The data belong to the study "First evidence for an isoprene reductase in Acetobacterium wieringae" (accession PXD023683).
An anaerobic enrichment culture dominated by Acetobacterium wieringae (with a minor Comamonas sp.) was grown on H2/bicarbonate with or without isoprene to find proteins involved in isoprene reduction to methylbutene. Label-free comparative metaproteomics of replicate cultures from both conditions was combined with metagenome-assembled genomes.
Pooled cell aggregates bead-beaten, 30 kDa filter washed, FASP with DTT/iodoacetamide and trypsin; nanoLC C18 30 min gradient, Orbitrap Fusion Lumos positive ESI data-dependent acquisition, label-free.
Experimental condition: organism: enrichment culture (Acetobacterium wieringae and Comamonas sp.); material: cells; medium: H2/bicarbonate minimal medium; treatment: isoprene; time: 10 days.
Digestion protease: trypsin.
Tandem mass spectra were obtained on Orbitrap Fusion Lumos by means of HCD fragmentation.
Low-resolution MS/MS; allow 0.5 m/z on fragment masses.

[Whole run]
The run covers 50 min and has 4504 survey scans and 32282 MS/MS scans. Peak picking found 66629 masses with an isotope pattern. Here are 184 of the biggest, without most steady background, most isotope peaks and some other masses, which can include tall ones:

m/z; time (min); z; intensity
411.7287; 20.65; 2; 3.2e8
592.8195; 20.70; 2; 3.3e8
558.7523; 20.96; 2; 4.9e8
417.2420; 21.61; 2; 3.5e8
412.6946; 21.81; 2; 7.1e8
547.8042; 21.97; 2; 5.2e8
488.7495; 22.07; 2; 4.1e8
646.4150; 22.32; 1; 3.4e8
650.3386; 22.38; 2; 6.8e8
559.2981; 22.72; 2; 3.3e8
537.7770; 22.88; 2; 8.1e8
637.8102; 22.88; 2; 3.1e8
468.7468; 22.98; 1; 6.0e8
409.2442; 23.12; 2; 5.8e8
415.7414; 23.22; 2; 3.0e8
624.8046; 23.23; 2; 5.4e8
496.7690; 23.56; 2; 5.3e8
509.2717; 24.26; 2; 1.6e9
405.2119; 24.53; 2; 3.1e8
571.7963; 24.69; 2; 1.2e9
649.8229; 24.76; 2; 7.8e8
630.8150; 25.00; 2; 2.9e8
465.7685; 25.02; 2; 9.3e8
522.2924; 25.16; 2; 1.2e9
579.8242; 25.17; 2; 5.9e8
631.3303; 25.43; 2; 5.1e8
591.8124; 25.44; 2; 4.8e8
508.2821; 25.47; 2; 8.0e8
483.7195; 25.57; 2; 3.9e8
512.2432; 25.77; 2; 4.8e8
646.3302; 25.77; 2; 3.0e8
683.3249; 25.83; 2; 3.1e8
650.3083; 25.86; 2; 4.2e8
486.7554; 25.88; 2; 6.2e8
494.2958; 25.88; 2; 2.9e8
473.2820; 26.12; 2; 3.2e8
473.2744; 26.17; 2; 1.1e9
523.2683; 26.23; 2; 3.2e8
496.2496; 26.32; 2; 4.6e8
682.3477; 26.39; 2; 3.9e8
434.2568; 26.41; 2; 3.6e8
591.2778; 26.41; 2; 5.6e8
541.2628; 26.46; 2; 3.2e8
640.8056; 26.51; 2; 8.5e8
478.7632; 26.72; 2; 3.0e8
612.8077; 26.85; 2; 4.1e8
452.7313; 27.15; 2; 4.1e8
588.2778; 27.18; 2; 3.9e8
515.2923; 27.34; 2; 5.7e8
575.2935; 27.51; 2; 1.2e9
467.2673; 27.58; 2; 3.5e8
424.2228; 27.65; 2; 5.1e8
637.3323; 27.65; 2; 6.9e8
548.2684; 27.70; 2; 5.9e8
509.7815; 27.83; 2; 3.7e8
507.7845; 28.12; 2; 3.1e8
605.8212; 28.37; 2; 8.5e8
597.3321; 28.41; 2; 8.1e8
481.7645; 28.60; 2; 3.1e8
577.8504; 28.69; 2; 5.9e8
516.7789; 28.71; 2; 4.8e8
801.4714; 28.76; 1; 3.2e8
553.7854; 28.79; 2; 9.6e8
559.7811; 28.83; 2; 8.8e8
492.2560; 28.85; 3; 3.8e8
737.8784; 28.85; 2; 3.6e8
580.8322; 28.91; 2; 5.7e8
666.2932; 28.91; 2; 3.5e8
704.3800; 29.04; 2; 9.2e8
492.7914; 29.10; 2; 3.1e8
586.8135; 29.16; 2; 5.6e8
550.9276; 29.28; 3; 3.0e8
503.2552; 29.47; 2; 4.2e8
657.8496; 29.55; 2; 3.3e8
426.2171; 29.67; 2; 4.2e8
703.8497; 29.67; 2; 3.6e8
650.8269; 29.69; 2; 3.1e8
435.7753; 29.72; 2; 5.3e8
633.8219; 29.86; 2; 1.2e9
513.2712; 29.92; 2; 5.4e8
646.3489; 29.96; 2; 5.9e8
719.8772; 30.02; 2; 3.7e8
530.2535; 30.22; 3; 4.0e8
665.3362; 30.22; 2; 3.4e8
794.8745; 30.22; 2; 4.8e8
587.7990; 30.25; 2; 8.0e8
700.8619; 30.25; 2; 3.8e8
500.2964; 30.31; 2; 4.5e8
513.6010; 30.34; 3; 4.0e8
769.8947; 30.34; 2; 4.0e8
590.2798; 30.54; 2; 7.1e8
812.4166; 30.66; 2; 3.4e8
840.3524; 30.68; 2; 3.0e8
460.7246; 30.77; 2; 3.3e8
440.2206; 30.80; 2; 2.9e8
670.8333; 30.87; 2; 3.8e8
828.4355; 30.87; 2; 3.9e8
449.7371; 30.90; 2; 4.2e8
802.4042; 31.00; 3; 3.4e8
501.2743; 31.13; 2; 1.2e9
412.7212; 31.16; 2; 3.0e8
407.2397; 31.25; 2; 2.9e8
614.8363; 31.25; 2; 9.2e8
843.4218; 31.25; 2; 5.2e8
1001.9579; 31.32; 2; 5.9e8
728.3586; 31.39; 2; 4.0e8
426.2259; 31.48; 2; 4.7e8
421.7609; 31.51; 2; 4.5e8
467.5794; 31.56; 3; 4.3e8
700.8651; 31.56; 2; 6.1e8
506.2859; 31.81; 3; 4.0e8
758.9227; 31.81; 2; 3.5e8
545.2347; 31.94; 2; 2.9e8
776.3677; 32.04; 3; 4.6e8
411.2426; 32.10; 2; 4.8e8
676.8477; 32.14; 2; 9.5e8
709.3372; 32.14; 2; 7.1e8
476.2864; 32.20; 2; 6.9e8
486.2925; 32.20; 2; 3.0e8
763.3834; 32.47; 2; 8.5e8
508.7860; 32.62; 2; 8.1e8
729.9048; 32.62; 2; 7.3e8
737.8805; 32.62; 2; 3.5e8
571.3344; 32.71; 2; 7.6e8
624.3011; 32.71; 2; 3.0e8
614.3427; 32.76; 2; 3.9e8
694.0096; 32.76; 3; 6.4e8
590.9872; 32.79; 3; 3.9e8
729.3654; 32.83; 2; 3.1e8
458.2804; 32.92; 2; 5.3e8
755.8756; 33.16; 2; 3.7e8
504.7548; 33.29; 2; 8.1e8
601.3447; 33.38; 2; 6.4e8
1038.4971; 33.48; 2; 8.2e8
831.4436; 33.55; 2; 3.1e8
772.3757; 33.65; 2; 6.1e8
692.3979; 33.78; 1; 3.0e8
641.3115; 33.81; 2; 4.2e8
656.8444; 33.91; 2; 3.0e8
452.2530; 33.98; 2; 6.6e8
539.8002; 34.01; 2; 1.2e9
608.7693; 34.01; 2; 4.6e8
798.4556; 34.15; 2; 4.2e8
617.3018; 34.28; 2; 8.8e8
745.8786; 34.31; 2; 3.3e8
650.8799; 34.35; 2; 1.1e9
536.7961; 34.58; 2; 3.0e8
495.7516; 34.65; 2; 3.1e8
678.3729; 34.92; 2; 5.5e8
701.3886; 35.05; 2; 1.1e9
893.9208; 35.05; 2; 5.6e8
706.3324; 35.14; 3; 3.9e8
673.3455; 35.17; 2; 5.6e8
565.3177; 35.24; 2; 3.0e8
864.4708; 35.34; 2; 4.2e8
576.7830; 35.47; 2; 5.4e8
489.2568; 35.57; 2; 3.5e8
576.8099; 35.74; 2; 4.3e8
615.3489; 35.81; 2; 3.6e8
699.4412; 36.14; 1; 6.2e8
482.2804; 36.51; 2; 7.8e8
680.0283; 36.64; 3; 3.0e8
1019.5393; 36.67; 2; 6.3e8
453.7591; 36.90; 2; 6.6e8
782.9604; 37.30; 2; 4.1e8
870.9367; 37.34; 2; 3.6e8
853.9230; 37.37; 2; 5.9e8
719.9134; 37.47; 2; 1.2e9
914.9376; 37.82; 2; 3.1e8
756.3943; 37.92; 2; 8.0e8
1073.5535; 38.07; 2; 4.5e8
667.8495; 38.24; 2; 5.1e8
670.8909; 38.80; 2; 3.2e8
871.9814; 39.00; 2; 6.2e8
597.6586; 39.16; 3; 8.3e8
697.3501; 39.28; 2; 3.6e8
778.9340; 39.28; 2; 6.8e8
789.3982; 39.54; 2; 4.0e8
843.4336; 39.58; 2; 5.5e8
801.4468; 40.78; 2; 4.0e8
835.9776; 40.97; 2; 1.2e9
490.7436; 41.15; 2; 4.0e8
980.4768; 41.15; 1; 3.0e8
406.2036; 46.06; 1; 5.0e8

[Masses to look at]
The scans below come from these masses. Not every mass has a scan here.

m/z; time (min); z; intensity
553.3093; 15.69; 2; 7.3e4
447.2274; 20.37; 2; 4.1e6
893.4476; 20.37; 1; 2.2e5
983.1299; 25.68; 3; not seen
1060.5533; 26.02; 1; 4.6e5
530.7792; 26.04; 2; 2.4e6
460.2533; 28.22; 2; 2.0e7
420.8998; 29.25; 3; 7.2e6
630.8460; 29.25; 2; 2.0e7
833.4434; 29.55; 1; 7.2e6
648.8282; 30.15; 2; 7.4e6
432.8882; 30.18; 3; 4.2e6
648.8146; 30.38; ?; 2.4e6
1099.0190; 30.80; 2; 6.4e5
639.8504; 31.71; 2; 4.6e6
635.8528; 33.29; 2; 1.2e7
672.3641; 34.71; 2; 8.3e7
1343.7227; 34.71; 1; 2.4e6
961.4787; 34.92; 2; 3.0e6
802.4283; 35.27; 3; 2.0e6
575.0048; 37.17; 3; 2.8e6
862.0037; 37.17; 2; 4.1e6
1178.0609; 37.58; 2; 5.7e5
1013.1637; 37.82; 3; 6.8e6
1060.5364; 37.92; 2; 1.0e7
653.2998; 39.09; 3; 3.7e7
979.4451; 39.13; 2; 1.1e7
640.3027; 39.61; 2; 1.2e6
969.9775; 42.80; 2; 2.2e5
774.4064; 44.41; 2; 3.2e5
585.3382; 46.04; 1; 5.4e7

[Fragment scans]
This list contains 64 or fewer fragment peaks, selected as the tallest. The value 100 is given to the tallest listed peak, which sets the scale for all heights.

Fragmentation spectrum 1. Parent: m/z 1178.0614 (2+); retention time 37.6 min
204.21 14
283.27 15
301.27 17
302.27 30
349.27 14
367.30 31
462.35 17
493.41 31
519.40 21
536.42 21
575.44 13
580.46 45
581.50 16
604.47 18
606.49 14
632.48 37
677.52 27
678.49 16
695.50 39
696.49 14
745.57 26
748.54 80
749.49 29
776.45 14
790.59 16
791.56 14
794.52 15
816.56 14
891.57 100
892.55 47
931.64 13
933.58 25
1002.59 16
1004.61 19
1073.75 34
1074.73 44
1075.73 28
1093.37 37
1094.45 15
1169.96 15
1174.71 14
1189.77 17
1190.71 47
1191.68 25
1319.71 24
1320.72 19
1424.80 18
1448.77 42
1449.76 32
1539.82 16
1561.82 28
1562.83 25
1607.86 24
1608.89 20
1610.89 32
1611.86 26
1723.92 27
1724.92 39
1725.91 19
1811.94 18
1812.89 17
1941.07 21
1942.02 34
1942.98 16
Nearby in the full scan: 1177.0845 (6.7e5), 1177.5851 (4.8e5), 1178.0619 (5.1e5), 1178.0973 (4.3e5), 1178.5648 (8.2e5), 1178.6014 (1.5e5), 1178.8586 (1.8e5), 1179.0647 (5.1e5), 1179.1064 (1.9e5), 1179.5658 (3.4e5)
Possible peptides:
* GLMIESYIEEGNQPVDGGVYGK	very strong, 99%
Peak identities: [(204.21, "y2"), (302.27, "b3"), (349.27, "y3-18"), (367.30, "y3"), (580.46, "y6"), (581.50, "y6 13C"), (677.52, "y7-18"), (695.50, "y7"), (696.49, "y7 13C"), (776.45, "b7-18 or y8-18"), (794.52, "y8 or b7"), (891.57, "y9"), (892.55, "y9 13C"), (1002.59, "y10-17"), (1093.37, "y20(2+)"), (1190.71, "y12"), (1191.68, "y12 13C"), (1319.71, "y13"), (1320.72, "y13 13C"), (1448.77, "y14"), (1449.76, "y14 13C"), (1561.82, "y15 or b14"), (1724.92, "y16"), (1725.91, "y16 13C"), (1811.94, "y17"), (1812.89, "y17 13C"), (1941.07, "y18")]

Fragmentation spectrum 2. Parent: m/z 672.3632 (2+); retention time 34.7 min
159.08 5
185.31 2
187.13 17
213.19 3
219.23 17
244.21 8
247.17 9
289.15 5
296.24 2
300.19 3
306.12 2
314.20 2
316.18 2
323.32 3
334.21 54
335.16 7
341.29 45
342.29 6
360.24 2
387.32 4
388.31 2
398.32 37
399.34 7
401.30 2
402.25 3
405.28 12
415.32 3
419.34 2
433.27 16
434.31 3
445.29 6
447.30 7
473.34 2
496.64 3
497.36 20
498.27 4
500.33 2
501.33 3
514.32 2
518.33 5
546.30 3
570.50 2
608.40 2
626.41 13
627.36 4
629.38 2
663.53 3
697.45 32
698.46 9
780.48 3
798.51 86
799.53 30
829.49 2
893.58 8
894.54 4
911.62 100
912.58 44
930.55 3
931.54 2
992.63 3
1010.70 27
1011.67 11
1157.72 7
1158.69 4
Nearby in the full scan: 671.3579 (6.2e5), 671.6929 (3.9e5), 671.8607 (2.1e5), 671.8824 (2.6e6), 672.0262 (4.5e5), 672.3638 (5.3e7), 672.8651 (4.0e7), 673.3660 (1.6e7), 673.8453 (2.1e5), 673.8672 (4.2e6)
Possible peptides:
* GEFVLTAEVGPPK	very strong, 99%
Peak identities: [(159.08, "a2"), (187.13, "b2"), (244.21, "y2"), (306.12, "a3"), (316.18, "b3-18"), (323.32, "y3-18"), (334.21, "b3"), (341.29, "y3"), (398.32, "y4"), (399.34, "y4 13C"), (405.28, "a4"), (415.32, "b4-18"), (433.27, "b4"), (434.31, "b4 13C"), (497.36, "y5"), (498.27, "y5 13C"), (518.33, "a5"), (546.30, "b5"), (608.40, "y6-18"), (626.41, "y6"), (627.36, "y6 13C"), (629.38, "b6-18"), (663.53, "prec-18(2+)"), (697.45, "y7"), (698.46, "y7 13C"), (780.48, "y8-18"), (798.51, "y8"), (799.53, "y8 13C"), (829.49, "b8-18"), (893.58, "y9-18"), (911.62, "y9"), (912.58, "y9 13C"), (992.63, "y10-18"), (1010.70, "y10"), (1011.67, "y10 13C"), (1157.72, "y11"), (1158.69, "y11 13C")]

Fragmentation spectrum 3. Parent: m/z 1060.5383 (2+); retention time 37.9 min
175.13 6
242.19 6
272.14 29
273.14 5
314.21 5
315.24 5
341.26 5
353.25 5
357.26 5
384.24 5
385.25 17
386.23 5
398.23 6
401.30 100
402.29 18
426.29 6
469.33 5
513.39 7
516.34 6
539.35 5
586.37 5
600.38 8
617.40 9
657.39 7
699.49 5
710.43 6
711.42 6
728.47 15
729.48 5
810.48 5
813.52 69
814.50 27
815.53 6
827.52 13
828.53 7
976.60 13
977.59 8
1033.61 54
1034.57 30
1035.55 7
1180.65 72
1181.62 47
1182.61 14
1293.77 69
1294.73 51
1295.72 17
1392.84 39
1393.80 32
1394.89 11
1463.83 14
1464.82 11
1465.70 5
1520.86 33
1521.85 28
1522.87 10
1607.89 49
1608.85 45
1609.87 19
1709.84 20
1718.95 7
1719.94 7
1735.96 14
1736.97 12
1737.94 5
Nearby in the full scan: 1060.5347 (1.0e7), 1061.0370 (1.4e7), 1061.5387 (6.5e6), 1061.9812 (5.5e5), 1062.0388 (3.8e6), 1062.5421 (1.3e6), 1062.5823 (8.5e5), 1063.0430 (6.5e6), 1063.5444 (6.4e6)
Possible peptides:
* AAELQSGAVIFGYPVTDPER	very strong, 99%
Peak identities: [(175.13, "y1"), (272.14, "b3"), (357.26, "a4"), (384.24, "y3-17"), (385.25, "b4"), (386.23, "b4 13C"), (401.30, "y3"), (402.29, "y3 13C"), (513.39, "b5"), (516.34, "y4"), (600.38, "b6"), (617.40, "y5"), (657.39, "b7"), (699.49, "y6-17"), (710.43, "b8-18"), (728.47, "b8"), (729.48, "b8 13C"), (810.48, "b9-17"), (813.52, "y7"), (814.50, "y7 13C"), (827.52, "b9"), (828.53, "b9 13C"), (976.60, "y8"), (977.59, "y8 13C"), (1033.61, "y9"), (1034.57, "y9 13C"), (1180.65, "y10"), (1181.62, "y10 13C"), (1293.77, "y11"), (1294.73, "y11 13C"), (1392.84, "y12"), (1393.80, "y12 13C"), (1463.83, "y13"), (1464.82, "y13 13C"), (1520.86, "y14"), (1521.85, "y14 13C"), (1607.89, "y15"), (1608.85, "y15 13C"), (1718.95, "y16-17"), (1719.94, "b17"), (1735.96, "y16"), (1736.97, "y16 13C")]

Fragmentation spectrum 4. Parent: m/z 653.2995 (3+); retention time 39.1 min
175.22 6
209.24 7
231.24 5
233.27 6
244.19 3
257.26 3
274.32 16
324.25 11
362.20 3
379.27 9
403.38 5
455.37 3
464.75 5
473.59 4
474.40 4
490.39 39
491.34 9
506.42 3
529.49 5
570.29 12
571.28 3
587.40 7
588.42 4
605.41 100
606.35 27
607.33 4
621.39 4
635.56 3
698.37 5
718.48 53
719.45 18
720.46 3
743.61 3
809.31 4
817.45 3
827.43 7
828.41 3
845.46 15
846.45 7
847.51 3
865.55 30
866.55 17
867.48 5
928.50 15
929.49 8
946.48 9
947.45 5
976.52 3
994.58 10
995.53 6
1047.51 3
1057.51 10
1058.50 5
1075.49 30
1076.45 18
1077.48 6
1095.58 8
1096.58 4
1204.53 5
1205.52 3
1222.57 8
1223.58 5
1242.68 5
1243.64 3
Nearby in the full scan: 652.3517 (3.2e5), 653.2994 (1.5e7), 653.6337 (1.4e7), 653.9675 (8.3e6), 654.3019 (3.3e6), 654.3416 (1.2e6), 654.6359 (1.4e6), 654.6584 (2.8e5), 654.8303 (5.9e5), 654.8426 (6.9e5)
Possible peptides:
* EPDMDKFTEFLDSEVR	very strong, 99%
Peak identities: [(175.22, "y1"), (209.24, "b2-18"), (257.26, "y2-17"), (274.32, "y2"), (324.25, "b3-18"), (403.38, "y3"), (490.39, "y4"), (491.34, "y4 13C"), (570.29, "b5-18"), (571.28, "b5-18 13C"), (587.40, "y5-18"), (605.41, "y5"), (606.35, "y5 13C"), (698.37, "b6-18"), (718.48, "y6"), (719.45, "y6 13C"), (743.61, "y12(2+)"), (845.46, "b7-18"), (865.55, "y7"), (946.48, "b8-18"), (994.58, "y8"), (995.53, "y8 13C"), (1075.49, "b9-18"), (1076.45, "b9-18 13C"), (1095.58, "y9"), (1096.58, "y9 13C"), (1222.57, "b10-18"), (1242.68, "y10"), (1243.64, "y10 13C")]

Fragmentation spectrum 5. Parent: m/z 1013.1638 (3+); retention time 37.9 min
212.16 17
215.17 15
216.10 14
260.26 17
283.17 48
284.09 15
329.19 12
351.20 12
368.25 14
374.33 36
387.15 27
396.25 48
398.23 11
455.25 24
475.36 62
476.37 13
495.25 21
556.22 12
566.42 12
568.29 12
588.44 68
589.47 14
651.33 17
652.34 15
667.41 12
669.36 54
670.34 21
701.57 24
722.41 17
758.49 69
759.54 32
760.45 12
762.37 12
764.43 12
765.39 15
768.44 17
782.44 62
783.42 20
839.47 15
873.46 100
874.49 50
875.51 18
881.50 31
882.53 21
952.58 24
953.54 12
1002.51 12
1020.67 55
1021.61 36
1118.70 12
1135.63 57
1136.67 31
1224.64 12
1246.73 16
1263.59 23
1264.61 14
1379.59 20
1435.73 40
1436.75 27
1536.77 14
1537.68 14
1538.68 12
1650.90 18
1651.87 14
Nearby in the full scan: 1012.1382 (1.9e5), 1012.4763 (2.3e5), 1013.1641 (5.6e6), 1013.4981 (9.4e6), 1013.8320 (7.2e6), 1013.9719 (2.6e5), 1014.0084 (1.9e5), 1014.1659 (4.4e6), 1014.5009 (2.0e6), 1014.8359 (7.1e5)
Possible peptides:
* LTGDPNAIVATGNYNTGDQDFN(deam)GILTNIK	very strong, 98%
Peak identities: [(215.17, "b2"), (260.26, "y2"), (351.20, "y6(2+)"), (374.33, "y3"), (387.15, "b4"), (475.36, "y4"), (476.37, "y4 13C"), (568.29, "y10(2+)"), (588.44, "y5"), (589.47, "y5 13C"), (651.33, "b7-18"), (669.36, "b7"), (670.34, "b7 13C"), (701.57, "y6"), (758.49, "y7"), (759.54, "y7 13C"), (764.43, "b8-18"), (765.39, "b8-17"), (782.44, "b8"), (783.42, "b8 13C"), (873.46, "y8"), (874.49, "y8 13C"), (881.50, "b9"), (882.53, "b9 13C"), (952.58, "b10"), (953.54, "b10 13C"), (1002.51, "y9-18"), (1020.67, "y9"), (1021.61, "y9 13C"), (1118.70, "y10-17"), (1135.63, "y10"), (1136.67, "y10 13C"), (1224.64, "b13"), (1246.73, "y11-17"), (1263.59, "y11"), (1264.61, "y11 13C"), (1435.73, "y13"), (1436.75, "y13 13C"), (1536.77, "y14"), (1537.68, "y14 13C"), (1650.90, "y15"), (1651.87, "y15 13C")]

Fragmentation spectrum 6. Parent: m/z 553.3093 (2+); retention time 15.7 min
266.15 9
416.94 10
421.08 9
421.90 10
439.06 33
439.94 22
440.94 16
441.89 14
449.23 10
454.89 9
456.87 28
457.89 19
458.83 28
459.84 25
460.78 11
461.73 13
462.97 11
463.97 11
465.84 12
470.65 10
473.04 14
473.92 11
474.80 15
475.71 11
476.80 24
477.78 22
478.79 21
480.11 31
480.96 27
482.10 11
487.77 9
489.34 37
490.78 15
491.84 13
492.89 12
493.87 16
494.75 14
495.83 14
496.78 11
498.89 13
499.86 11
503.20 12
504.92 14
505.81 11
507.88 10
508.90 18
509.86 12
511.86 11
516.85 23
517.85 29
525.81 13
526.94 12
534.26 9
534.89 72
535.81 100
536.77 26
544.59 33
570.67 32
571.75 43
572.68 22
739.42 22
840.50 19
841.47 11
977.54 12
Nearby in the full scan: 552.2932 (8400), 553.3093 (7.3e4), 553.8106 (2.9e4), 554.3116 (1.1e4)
Possible peptides:
* KHTPHKETK	strong, 90%
Peak identities: [(266.15, "b2"), (489.34, "y8(2+)"), (544.59, "prec-18(2+)"), (739.42, "y6"), (840.50, "y7"), (977.54, "y8")]

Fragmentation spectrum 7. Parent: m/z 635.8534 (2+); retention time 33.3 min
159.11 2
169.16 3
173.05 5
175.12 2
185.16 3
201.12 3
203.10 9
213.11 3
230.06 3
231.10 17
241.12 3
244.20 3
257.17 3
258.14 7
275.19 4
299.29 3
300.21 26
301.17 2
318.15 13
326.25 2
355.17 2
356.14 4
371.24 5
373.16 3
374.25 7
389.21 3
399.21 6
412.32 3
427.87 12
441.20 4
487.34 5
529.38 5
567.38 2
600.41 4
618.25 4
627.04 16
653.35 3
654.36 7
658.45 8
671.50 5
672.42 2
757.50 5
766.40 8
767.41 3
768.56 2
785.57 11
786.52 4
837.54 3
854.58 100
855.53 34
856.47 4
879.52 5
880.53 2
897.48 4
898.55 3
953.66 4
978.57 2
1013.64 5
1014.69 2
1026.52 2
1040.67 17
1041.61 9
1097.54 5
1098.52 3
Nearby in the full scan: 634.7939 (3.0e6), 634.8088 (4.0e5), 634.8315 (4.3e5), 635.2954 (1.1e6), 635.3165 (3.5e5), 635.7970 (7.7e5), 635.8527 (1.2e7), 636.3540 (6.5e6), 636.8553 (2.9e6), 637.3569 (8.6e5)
Possible peptides:
* QEDINALLVQK	very strong, 99%
Peak identities: [(230.06, "a2"), (241.12, "b2-17"), (257.17, "y2-18"), (275.19, "y2"), (355.17, "b3-18"), (356.14, "b3-17"), (373.16, "b3"), (374.25, "y3"), (487.34, "y4"), (627.04, "prec-18(2+)"), (653.35, "b6-18"), (671.50, "y6"), (672.42, "y6 13C"), (766.40, "b7-18"), (785.57, "y7"), (786.52, "y7 13C"), (879.52, "b8-18"), (897.48, "b8"), (978.57, "b9-18"), (1013.64, "y9"), (1014.69, "y9 13C")]

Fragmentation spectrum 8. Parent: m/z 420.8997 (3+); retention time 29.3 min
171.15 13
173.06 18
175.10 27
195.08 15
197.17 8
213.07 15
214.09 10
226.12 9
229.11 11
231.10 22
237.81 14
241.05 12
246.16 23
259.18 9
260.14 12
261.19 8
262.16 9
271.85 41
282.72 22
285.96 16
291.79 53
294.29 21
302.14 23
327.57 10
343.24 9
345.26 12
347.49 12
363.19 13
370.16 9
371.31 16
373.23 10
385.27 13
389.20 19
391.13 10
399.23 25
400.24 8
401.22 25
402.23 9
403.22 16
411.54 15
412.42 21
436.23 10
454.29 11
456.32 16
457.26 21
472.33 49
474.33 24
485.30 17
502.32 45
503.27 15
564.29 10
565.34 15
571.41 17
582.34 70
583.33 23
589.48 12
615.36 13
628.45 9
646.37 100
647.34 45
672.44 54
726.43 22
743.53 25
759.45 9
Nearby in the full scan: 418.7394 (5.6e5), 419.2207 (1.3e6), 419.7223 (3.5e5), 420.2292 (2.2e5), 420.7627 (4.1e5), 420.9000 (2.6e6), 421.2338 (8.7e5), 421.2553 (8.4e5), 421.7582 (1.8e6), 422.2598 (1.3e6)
Possible peptides:
* MKELIGDEVVK	very strong, 99%
Peak identities: [(195.08, "b3(2+)"), (246.16, "y2"), (260.14, "b2"), (345.26, "y3"), (389.20, "b3"), (456.32, "y4-18"), (457.26, "y4-17"), (474.33, "y4"), (485.30, "b4-17"), (502.32, "b4"), (503.27, "b4 13C"), (565.34, "y10(2+)"), (615.36, "b5"), (646.37, "y6"), (647.34, "y6 13C"), (672.44, "b6"), (759.45, "y7")]

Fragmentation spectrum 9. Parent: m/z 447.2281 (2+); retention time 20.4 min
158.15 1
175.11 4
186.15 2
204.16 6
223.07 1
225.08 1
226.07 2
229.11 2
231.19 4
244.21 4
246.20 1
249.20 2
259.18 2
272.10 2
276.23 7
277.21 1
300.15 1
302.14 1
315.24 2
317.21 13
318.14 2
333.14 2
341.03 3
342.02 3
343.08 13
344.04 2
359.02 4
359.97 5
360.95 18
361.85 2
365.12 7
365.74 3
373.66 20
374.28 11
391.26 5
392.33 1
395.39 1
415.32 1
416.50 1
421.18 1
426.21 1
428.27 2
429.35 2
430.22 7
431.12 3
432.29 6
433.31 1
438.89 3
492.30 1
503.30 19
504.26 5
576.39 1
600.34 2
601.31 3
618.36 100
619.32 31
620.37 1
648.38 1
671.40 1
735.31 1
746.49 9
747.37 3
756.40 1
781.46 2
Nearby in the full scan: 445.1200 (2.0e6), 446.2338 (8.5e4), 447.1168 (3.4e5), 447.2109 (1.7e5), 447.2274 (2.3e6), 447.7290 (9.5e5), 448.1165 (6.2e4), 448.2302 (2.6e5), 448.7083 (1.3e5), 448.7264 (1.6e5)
Possible peptides:
* FKDADAAR	very strong, 99%
Peak identities: [(175.11, "y1"), (259.18, "b2-17"), (276.23, "b2"), (317.21, "y3"), (373.66, "y7(2+)"), (391.26, "b3"), (392.33, "b3 13C"), (432.29, "y4"), (433.31, "y4 13C"), (503.30, "y5"), (504.26, "y5 13C"), (600.34, "y6-18"), (601.31, "y6-17"), (618.36, "y6"), (619.32, "y6 13C"), (746.49, "y7"), (747.37, "y7 13C")]

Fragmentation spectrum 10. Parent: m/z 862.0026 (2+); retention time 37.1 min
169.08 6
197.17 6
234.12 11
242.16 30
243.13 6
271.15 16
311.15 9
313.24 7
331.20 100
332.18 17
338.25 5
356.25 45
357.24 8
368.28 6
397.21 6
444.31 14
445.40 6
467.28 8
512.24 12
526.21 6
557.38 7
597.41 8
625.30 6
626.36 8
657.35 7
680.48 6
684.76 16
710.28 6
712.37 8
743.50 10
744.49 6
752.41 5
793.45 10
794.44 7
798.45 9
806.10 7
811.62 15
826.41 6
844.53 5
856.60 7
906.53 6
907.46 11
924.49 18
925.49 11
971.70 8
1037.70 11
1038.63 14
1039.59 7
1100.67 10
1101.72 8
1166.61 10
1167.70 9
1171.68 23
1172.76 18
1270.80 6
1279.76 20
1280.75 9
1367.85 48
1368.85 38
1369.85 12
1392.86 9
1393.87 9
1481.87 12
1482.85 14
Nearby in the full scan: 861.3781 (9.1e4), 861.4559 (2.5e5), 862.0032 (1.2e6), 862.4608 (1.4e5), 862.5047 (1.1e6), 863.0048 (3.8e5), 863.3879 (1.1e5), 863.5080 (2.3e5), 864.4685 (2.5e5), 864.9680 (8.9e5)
Possible peptides:
* IKNPVAEDLSVIIPSK	very strong, 99%
Peak identities: [(234.12, "y2"), (242.16, "b2"), (313.24, "y3-18"), (331.20, "y3"), (338.25, "b3-18"), (356.25, "b3"), (357.24, "b3 13C"), (444.31, "y4"), (557.38, "y5"), (684.76, "y13(2+)"), (743.50, "y7"), (744.49, "y7 13C"), (752.41, "b7"), (856.60, "y8"), (971.70, "y9"), (1100.67, "y10"), (1101.72, "y10 13C"), (1166.61, "b11"), (1171.68, "y11"), (1172.76, "y11 13C"), (1270.80, "y12"), (1279.76, "b12"), (1280.75, "b12 13C"), (1367.85, "y13"), (1368.85, "y13 13C"), (1392.86, "b13"), (1393.87, "b13 13C"), (1481.87, "y14"), (1482.85, "y14 13C")]

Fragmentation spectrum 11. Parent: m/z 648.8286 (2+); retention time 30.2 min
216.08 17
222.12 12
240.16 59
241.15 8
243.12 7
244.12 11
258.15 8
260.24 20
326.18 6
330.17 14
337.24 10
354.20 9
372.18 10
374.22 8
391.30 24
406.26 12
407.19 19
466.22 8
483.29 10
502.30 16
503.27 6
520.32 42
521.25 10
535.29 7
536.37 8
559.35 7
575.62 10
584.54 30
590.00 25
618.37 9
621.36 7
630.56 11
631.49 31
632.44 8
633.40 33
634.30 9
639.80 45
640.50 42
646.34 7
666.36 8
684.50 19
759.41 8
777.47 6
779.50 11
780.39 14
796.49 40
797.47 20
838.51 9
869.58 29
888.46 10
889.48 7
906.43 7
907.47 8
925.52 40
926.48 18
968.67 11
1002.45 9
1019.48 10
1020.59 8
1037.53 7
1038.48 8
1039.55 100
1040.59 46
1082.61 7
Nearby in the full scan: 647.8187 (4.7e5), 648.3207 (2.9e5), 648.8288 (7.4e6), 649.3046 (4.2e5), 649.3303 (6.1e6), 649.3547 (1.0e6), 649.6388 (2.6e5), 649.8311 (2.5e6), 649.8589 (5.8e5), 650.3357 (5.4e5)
Possible peptides:
* EKNEYIEMIK	very strong, 99%
Peak identities: [(240.16, "b2-18"), (243.12, "y2-17"), (258.15, "b2"), (260.24, "y2"), (354.20, "b3-18"), (372.18, "b3"), (374.22, "y3-17"), (391.30, "y3"), (483.29, "b4-18"), (502.30, "y4-18"), (520.32, "y4"), (521.25, "y4 13C"), (584.54, "y9(2+)"), (633.40, "y5"), (634.30, "y5 13C"), (639.80, "prec-18(2+)"), (646.34, "b5-18"), (759.41, "b6-18"), (777.47, "b6"), (796.49, "y6"), (797.47, "y6 13C"), (888.46, "b7-18"), (906.43, "b7"), (907.47, "y7-18"), (925.52, "y7"), (926.48, "y7 13C"), (1019.48, "b8-18"), (1037.53, "b8"), (1039.55, "y8"), (1040.59, "y8 13C")]

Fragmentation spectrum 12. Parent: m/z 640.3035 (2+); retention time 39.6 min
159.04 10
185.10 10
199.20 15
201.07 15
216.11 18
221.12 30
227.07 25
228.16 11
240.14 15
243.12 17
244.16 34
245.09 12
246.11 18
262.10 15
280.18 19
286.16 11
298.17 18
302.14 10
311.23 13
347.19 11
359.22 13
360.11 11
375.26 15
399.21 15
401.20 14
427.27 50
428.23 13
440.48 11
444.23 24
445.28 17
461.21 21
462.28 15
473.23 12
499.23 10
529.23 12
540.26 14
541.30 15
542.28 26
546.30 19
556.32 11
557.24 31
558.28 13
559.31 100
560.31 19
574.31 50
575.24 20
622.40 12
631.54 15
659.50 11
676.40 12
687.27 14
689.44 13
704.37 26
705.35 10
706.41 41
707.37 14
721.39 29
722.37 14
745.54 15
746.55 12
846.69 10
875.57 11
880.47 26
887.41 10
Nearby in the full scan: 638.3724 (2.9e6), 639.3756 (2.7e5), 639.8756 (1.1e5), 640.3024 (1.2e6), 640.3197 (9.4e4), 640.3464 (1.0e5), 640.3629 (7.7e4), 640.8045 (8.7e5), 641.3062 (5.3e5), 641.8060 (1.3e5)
Possible peptides:
* TNMNLFPSLEN	very strong, 99%
Peak identities: [(199.20, "b2-17"), (216.11, "b2"), (244.16, "y2-18"), (262.10, "y2"), (347.19, "b3"), (375.26, "y3"), (444.23, "b4-17 or y4-18"), (461.21, "b4"), (462.28, "y4"), (541.30, "y5-18"), (542.28, "y5-17"), (556.32, "b5-18"), (557.24, "b5-17"), (558.28, "b5-17 13C"), (559.31, "y5"), (560.31, "y5 13C"), (574.31, "b5"), (575.24, "b5 13C"), (631.54, "prec-18(2+)"), (704.37, "b6-17"), (705.35, "b6-17 13C"), (706.41, "y6"), (707.37, "y6 13C"), (721.39, "b6"), (722.37, "b6 13C"), (887.41, "b8-18")]

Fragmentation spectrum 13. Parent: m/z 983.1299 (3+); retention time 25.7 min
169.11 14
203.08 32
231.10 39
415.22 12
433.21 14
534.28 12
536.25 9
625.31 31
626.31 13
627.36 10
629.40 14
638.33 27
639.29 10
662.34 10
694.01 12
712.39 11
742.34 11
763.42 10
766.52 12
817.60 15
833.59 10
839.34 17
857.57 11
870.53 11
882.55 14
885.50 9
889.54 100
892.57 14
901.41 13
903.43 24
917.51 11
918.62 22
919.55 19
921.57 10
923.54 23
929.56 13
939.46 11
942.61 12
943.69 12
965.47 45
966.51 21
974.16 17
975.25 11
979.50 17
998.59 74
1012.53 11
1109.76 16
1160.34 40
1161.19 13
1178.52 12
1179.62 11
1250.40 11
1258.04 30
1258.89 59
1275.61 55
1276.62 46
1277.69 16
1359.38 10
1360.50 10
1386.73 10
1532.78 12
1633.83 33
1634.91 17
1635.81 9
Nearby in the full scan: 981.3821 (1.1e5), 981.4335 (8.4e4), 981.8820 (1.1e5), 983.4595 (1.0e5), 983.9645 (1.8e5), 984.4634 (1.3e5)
Possible peptides:
* TESDPVTTNQAAVTEQPAQSETKEEEK	very strong, 99%
Peak identities: [(203.08, "a2"), (231.10, "b2"), (415.22, "b4-18"), (433.21, "b4"), (534.28, "y4"), (629.40, "b6"), (638.33, "y11(2+)"), (662.34, "y5"), (712.39, "b7-18"), (763.42, "y6"), (817.60, "y14(2+)"), (839.34, "y23(3+)"), (885.50, "b17(2+)"), (892.57, "y7"), (917.51, "a9"), (979.50, "y8"), (1109.76, "y20(2+)"), (1160.34, "y21(2+)"), (1178.52, "y10"), (1179.62, "y10 13C"), (1258.04, "y23(2+)"), (1275.61, "y11"), (1276.62, "y11 13C"), (1359.38, "y25(2+)"), (1386.73, "y12-17"), (1532.78, "y13"), (1633.83, "y14"), (1634.91, "y14 13C")]

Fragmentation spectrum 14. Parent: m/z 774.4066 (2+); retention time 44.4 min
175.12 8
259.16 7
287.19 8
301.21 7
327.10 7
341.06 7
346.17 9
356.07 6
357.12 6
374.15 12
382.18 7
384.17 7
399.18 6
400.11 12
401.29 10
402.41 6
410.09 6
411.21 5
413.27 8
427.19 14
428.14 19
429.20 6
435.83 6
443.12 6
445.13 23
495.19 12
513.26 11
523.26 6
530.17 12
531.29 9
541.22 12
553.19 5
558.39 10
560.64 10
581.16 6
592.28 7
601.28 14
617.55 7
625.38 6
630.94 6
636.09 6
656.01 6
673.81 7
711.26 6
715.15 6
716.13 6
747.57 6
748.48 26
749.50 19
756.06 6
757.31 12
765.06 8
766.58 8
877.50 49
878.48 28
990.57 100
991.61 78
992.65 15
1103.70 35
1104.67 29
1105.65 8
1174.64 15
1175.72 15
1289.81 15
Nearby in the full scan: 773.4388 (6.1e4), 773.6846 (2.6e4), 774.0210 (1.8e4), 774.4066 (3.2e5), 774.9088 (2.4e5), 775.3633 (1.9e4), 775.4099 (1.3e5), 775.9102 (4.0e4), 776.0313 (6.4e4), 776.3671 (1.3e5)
Possible peptides:
* SGNDAILEFAELIR	very strong, 99%
Peak identities: [(175.12, "y1"), (259.16, "b3"), (346.17, "a4"), (356.07, "b4-18"), (374.15, "b4"), (384.17, "y3-17"), (401.29, "y3"), (427.19, "b5-18"), (428.14, "b5-17"), (429.20, "b5-17 13C"), (445.13, "b5"), (513.26, "y4-17"), (530.17, "a6 or y4"), (541.22, "b6-17"), (558.39, "b6"), (601.28, "y5"), (748.48, "y6"), (877.50, "y7"), (878.48, "y7 13C"), (990.57, "y8"), (991.61, "y8 13C"), (1103.70, "y9"), (1104.67, "y9 13C"), (1174.64, "y10"), (1289.81, "y11")]

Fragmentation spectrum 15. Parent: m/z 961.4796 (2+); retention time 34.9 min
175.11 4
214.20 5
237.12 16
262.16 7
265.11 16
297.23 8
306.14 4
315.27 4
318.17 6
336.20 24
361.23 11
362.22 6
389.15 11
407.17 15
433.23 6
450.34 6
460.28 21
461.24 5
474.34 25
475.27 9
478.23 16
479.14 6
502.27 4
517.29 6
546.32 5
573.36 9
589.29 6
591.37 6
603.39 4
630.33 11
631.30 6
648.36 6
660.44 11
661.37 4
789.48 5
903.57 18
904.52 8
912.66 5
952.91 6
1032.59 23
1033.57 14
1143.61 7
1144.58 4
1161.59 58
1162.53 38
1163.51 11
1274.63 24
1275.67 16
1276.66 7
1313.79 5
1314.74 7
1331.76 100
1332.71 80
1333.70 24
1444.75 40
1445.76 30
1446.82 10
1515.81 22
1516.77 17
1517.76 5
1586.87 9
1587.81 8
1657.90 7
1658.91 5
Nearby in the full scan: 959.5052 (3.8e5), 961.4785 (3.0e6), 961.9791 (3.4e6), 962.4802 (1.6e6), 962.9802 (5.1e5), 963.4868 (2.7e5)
Possible peptides:
* TYAAALGIEENEADIVSR	very strong, 99%
Peak identities: [(175.11, "y1"), (237.12, "a2"), (262.16, "y2"), (265.11, "b2"), (318.17, "b3-18"), (336.20, "b3"), (361.23, "y3"), (389.15, "b4-18"), (407.17, "b4"), (450.34, "a5"), (460.28, "b5-18"), (474.34, "y4"), (475.27, "y4 13C"), (478.23, "b5"), (479.14, "b5 13C"), (573.36, "b6-18"), (589.29, "y5"), (591.37, "b6"), (630.33, "b7-18"), (631.30, "b7-18 13C"), (648.36, "b7"), (660.44, "y6"), (661.37, "y6 13C"), (789.48, "y7"), (903.57, "y8"), (904.52, "y8 13C"), (1032.59, "y9"), (1033.57, "y9 13C"), (1143.61, "y10-18"), (1161.59, "y10"), (1162.53, "y10 13C"), (1274.63, "y11"), (1275.67, "y11 13C"), (1313.79, "y12-18"), (1314.74, "y12-17"), (1331.76, "y12"), (1332.71, "y12 13C"), (1333.70, "b13"), (1444.75, "y13"), (1445.76, "y13 13C"), (1515.81, "y14"), (1516.77, "y14 13C"), (1586.87, "y15"), (1587.81, "y15 13C"), (1657.90, "y16"), (1658.91, "y16 13C")]

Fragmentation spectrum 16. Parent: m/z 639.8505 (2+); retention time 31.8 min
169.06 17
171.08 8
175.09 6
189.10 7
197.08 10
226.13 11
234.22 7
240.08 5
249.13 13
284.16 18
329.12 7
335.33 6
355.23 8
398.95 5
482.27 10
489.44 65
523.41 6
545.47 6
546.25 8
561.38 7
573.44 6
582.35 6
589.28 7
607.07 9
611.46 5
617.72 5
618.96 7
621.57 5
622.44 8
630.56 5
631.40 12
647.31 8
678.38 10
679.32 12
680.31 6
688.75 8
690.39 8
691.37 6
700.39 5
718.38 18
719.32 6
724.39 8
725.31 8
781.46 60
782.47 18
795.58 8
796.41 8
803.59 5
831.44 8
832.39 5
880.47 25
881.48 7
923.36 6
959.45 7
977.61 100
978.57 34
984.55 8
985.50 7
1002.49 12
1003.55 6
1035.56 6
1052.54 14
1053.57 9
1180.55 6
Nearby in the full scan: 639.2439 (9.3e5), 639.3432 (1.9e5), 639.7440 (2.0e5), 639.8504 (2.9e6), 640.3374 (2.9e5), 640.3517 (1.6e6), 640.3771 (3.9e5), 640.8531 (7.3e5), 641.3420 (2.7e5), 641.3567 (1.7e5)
Possible peptides:
* STIPVGYTEAIK	very strong, 99%
Peak identities: [(171.08, "b2-18"), (189.10, "b2"), (284.16, "b3-18"), (489.44, "y9(2+)"), (561.38, "y5"), (690.39, "a7"), (700.39, "b7-18"), (718.38, "b7"), (719.32, "b7 13C"), (724.39, "y6"), (781.46, "y7"), (782.47, "y7 13C"), (880.47, "y8"), (881.48, "y8 13C"), (959.45, "y9-18"), (977.61, "y9"), (978.57, "y9 13C")]

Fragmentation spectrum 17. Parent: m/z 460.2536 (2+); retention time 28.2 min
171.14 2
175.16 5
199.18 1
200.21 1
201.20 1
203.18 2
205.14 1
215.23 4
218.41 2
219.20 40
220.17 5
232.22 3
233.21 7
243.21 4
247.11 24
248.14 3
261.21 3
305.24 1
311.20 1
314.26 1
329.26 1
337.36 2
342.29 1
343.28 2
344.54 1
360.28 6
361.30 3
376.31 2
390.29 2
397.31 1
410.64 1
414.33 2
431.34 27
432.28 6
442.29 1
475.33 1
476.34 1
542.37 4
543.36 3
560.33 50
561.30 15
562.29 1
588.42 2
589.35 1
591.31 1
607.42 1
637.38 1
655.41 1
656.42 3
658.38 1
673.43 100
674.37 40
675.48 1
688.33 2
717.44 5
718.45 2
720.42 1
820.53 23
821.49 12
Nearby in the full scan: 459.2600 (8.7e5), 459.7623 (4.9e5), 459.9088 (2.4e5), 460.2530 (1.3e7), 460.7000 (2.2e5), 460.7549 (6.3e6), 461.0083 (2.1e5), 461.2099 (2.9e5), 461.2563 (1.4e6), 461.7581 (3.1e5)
Possible peptides:
* VFLEAQGR	very strong, 99%
Peak identities: [(175.16, "y1"), (215.23, "y2-17"), (219.20, "a2"), (232.22, "y2"), (247.11, "b2"), (337.36, "y6(2+)"), (431.34, "y4"), (432.28, "y4 13C"), (560.33, "y5"), (561.30, "y5 13C"), (656.42, "y6-17"), (673.43, "y6"), (674.37, "y6 13C"), (688.33, "b6"), (717.44, "a7"), (820.53, "y7"), (821.49, "y7 13C")]

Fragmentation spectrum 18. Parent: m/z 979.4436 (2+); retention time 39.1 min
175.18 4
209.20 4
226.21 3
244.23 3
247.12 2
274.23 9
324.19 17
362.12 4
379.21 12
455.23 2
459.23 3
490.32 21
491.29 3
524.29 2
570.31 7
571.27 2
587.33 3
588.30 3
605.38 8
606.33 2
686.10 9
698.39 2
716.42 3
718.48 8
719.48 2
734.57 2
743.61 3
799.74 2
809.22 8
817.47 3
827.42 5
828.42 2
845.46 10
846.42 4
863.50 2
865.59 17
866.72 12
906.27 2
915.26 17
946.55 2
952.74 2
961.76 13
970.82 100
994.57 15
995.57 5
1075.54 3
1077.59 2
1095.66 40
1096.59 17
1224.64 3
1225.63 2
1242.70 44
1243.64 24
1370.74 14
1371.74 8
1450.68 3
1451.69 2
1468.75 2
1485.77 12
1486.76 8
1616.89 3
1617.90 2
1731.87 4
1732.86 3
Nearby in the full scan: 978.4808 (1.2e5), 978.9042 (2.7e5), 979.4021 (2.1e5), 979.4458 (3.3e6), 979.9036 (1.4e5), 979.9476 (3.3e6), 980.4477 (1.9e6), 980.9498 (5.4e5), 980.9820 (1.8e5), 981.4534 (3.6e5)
The same neutral mass as scan 4, in a different charge state and at about the same time. Shared peaks include that scan's y4, y5, y6, y7, y8, y9, y10 and y12(2+).
Possible peptides:
* EPDMDKFTEFLDSEVR	very strong, 99%
Peak identities: [(175.18, "y1"), (209.20, "b2-18"), (274.23, "y2"), (324.19, "b3-18"), (455.23, "b4-18"), (490.32, "y4"), (491.29, "y4 13C"), (570.31, "b5-18"), (587.33, "y5-18"), (605.38, "y5"), (606.33, "y5 13C"), (686.10, "y11(2+)"), (698.39, "b6-18"), (716.42, "b6"), (718.48, "y6"), (719.48, "y6 13C"), (734.57, "y12-18(2+)"), (743.61, "y12(2+)"), (809.22, "y13(2+)"), (845.46, "b7-18"), (863.50, "b7"), (865.59, "y7"), (866.72, "y7 13C"), (915.26, "y15(2+)"), (946.55, "b8-18"), (970.82, "prec-18(2+)"), (994.57, "y8"), (995.57, "y8 13C"), (1075.54, "b9-18"), (1077.59, "y9-18"), (1095.66, "y9"), (1096.59, "y9 13C"), (1224.64, "y10-18"), (1242.70, "y10"), (1243.64, "y10 13C"), (1370.74, "y11"), (1371.74, "y11 13C"), (1450.68, "b12-18"), (1485.77, "y12"), (1486.76, "y12 13C"), (1616.89, "y13"), (1617.90, "y13 13C"), (1731.87, "y14"), (1732.86, "y14 13C")]

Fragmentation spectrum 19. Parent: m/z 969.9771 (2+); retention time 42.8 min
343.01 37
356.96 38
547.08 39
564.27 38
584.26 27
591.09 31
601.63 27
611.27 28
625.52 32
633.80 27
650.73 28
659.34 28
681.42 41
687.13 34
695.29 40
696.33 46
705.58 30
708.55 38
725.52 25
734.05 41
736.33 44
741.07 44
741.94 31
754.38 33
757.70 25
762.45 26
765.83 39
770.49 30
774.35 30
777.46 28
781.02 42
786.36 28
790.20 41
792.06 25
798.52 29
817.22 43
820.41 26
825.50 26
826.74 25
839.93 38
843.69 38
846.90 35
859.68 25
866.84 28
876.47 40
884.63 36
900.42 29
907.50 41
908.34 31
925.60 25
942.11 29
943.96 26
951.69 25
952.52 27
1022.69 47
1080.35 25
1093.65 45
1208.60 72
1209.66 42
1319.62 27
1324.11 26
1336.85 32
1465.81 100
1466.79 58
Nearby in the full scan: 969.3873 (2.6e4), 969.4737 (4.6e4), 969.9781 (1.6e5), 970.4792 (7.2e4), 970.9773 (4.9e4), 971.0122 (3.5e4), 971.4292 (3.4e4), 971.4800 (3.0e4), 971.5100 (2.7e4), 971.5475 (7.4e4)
Possible peptides:
* ESGSIEQDADVIMLLYR	very strong, 98%
Peak identities: [(343.01, "b4-18"), (564.27, "y4"), (695.29, "y5"), (900.42, "b9-17"), (907.50, "y7"), (1022.69, "y8"), (1093.65, "y9"), (1208.60, "y10"), (1209.66, "y10 13C"), (1319.62, "y11-17"), (1336.85, "y11"), (1465.81, "y12"), (1466.79, "y12 13C")]

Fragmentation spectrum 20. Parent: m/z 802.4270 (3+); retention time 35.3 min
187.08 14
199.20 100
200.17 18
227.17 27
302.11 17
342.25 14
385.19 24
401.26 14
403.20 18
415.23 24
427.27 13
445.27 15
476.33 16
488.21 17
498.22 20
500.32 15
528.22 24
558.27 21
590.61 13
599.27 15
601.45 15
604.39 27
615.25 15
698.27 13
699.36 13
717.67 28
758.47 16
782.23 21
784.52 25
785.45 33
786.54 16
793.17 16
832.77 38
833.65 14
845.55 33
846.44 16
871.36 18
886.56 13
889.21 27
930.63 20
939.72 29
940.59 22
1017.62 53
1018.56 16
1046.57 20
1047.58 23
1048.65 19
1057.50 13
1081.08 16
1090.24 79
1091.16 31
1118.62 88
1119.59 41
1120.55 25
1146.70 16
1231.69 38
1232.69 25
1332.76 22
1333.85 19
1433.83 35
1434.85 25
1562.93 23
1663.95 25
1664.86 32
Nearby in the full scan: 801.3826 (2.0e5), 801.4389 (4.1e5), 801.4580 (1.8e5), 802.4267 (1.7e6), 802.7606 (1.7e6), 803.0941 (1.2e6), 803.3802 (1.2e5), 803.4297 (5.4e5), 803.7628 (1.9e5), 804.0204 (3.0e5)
Possible peptides:
* IIDGETLTETTITGDGAIKDTLK	very strong, 99%
Peak identities: [(199.20, "a2"), (227.17, "b2"), (342.25, "b3"), (445.27, "y13(3+)"), (476.33, "y4"), (500.32, "a5"), (528.22, "b5"), (604.39, "y5"), (717.67, "y14(2+)"), (782.23, "y15(2+)"), (832.77, "y16(2+)"), (845.55, "y8"), (846.44, "y8 13C"), (889.21, "y17(2+)"), (930.63, "y18-18(2+)"), (939.72, "y18(2+)"), (1017.62, "y10"), (1018.56, "y10 13C"), (1081.08, "y21-18(2+)"), (1090.24, "y21(2+)"), (1118.62, "y11"), (1119.59, "y11 13C"), (1146.70, "y22(2+)"), (1231.69, "y12"), (1232.69, "y12 13C"), (1332.76, "y13"), (1333.85, "y13 13C"), (1433.83, "y14"), (1434.85, "y14 13C"), (1562.93, "y15"), (1663.95, "y16")]

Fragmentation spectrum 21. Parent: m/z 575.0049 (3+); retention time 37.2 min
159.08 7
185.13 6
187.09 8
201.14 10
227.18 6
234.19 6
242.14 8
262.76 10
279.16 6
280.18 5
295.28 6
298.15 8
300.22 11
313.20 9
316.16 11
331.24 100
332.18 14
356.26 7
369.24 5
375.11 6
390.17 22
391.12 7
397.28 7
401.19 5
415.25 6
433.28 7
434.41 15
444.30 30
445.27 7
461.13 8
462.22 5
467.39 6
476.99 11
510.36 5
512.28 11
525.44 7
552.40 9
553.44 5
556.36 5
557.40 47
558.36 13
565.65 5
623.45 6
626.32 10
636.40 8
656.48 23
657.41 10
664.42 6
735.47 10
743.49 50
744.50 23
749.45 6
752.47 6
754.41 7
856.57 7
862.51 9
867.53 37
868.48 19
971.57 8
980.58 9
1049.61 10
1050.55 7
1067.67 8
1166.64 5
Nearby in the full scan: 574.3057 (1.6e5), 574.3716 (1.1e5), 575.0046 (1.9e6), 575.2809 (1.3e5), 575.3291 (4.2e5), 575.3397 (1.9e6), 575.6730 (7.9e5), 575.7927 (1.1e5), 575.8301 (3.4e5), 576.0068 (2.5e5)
The same neutral mass as scan 10, at another charge and at about the same time. The peaks in common include scan 10's b11, y2, y3, y4, y5, y7, y8 and y9.
Possible peptides:
* IKNPVAEDLSVIIPSK	very strong, 99%
Peak identities: [(227.18, "b4(2+)"), (234.19, "y2"), (242.14, "b2"), (313.20, "y3-18"), (331.24, "y3"), (356.26, "b3"), (434.41, "b8(2+)"), (444.30, "y4"), (445.27, "y4 13C"), (552.40, "b5"), (557.40, "y5"), (558.36, "y5 13C"), (623.45, "b6"), (656.48, "y6"), (657.41, "y6 13C"), (735.47, "b7-17"), (743.49, "y7"), (744.50, "y7 13C"), (752.47, "b7"), (856.57, "y8"), (867.53, "b8"), (868.48, "b8 13C"), (971.57, "y9"), (980.58, "b9"), (1049.61, "b10-18"), (1067.67, "b10"), (1166.64, "b11")]

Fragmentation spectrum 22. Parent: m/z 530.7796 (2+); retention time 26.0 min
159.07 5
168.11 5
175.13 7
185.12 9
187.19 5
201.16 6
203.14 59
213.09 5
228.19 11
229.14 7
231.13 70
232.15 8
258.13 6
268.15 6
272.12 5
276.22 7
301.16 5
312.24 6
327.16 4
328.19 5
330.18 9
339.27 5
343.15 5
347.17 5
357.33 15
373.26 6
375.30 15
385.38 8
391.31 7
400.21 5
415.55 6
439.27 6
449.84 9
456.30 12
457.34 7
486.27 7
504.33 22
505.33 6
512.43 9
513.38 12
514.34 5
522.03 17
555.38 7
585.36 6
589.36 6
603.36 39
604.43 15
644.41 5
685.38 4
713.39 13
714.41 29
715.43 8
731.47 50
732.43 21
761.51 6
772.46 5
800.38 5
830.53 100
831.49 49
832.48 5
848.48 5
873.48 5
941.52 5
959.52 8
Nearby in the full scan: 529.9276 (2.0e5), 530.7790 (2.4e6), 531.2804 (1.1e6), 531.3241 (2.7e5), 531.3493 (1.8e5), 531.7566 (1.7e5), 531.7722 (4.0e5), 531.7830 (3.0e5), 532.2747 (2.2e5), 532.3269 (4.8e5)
Possible peptides:
* TEVQVEVEK	very strong, 99%
Peak identities: [(203.14, "a2"), (213.09, "b2-18"), (231.13, "b2"), (258.13, "y2-18"), (276.22, "y2"), (312.24, "b3-18"), (330.18, "b3"), (357.33, "y3-18 or y6-18(2+)"), (375.30, "y3"), (486.27, "y4-18"), (504.33, "y4"), (505.33, "y4 13C"), (522.03, "prec-18(2+)"), (585.36, "y5-18"), (603.36, "y5"), (604.43, "y5 13C"), (713.39, "y6-18"), (714.41, "y6-17"), (715.43, "y6-17 13C"), (731.47, "y6"), (732.43, "y6 13C"), (830.53, "y7"), (831.49, "y7 13C"), (941.52, "y8-18"), (959.52, "y8")]

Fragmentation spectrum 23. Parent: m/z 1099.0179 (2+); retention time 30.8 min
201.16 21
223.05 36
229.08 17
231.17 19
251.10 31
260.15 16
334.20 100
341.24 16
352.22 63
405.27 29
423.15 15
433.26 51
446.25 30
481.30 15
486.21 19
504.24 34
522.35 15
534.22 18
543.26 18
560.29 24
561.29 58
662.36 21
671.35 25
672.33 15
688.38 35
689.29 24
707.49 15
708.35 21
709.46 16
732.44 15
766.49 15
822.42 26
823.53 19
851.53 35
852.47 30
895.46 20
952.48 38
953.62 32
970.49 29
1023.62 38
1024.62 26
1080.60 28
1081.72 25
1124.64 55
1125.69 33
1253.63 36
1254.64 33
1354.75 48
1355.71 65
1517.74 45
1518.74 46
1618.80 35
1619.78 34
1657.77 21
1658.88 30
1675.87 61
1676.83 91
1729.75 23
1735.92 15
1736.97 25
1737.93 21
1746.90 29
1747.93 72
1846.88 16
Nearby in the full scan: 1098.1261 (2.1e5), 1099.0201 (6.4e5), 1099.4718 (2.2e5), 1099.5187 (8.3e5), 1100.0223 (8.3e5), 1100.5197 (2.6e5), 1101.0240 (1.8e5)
Possible peptides:
* SYTVAGTYTETATYQNGEIK	very strong, 99%
Peak identities: [(223.05, "a2"), (251.10, "b2"), (260.15, "y2"), (334.20, "b3-18"), (352.22, "b3"), (433.26, "b4-18"), (446.25, "y4"), (504.24, "b5-18"), (522.35, "b5"), (543.26, "y5-17"), (560.29, "y5"), (561.29, "b6-18"), (662.36, "b7-18"), (671.35, "y6-17"), (688.38, "y6"), (851.53, "y7"), (952.48, "y8"), (1023.62, "y9"), (1024.62, "y9 13C"), (1124.64, "y10"), (1125.69, "y10 13C"), (1253.63, "y11"), (1254.64, "y11 13C"), (1354.75, "y12"), (1517.74, "y13"), (1518.74, "y13 13C"), (1618.80, "y14"), (1619.78, "y14 13C"), (1657.77, "y15-18"), (1675.87, "y15"), (1729.75, "y16-17"), (1746.90, "y16")]

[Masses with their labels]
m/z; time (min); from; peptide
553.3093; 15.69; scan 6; KHTPHKETK
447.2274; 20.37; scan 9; FKDADAAR
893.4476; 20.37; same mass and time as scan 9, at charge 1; FKDADAAR
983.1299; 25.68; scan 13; TESDPVTTNQAAVTEQPAQSETKEEEK
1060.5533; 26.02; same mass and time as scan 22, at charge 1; TEVQVEVEK
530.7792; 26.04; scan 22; TEVQVEVEK
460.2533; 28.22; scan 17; VFLEAQGR
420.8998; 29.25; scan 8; MKELIGDEVVK
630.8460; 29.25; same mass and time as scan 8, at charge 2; MKELIGDEVVK
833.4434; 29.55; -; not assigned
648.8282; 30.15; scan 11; EKNEYIEMIK
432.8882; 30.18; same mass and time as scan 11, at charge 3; EKNEYIEMIK
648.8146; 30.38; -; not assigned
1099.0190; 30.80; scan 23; SYTVAGTYTETATYQNGEIK
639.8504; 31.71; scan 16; STIPVGYTEAIK
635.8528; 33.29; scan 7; QEDINALLVQK
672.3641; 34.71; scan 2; GEFVLTAEVGPPK
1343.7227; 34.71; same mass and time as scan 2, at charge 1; GEFVLTAEVGPPK
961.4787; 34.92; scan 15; TYAAALGIEENEADIVSR
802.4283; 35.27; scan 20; IIDGETLTETTITGDGAIKDTLK
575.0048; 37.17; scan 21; IKNPVAEDLSVIIPSK
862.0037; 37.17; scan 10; IKNPVAEDLSVIIPSK
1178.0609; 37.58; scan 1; GLMIESYIEEGNQPVDGGVYGK
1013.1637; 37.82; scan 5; LTGDPNAIVATGNYNTGDQDFN(deam)GILTNIK
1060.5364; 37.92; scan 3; AAELQSGAVIFGYPVTDPER
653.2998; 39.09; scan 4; EPDMDKFTEFLDSEVR
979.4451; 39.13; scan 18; EPDMDKFTEFLDSEVR
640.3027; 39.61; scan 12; TNMNLFPSLEN
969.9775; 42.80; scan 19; ESGSIEQDADVIMLLYR
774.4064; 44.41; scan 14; SGNDAILEFAELIR
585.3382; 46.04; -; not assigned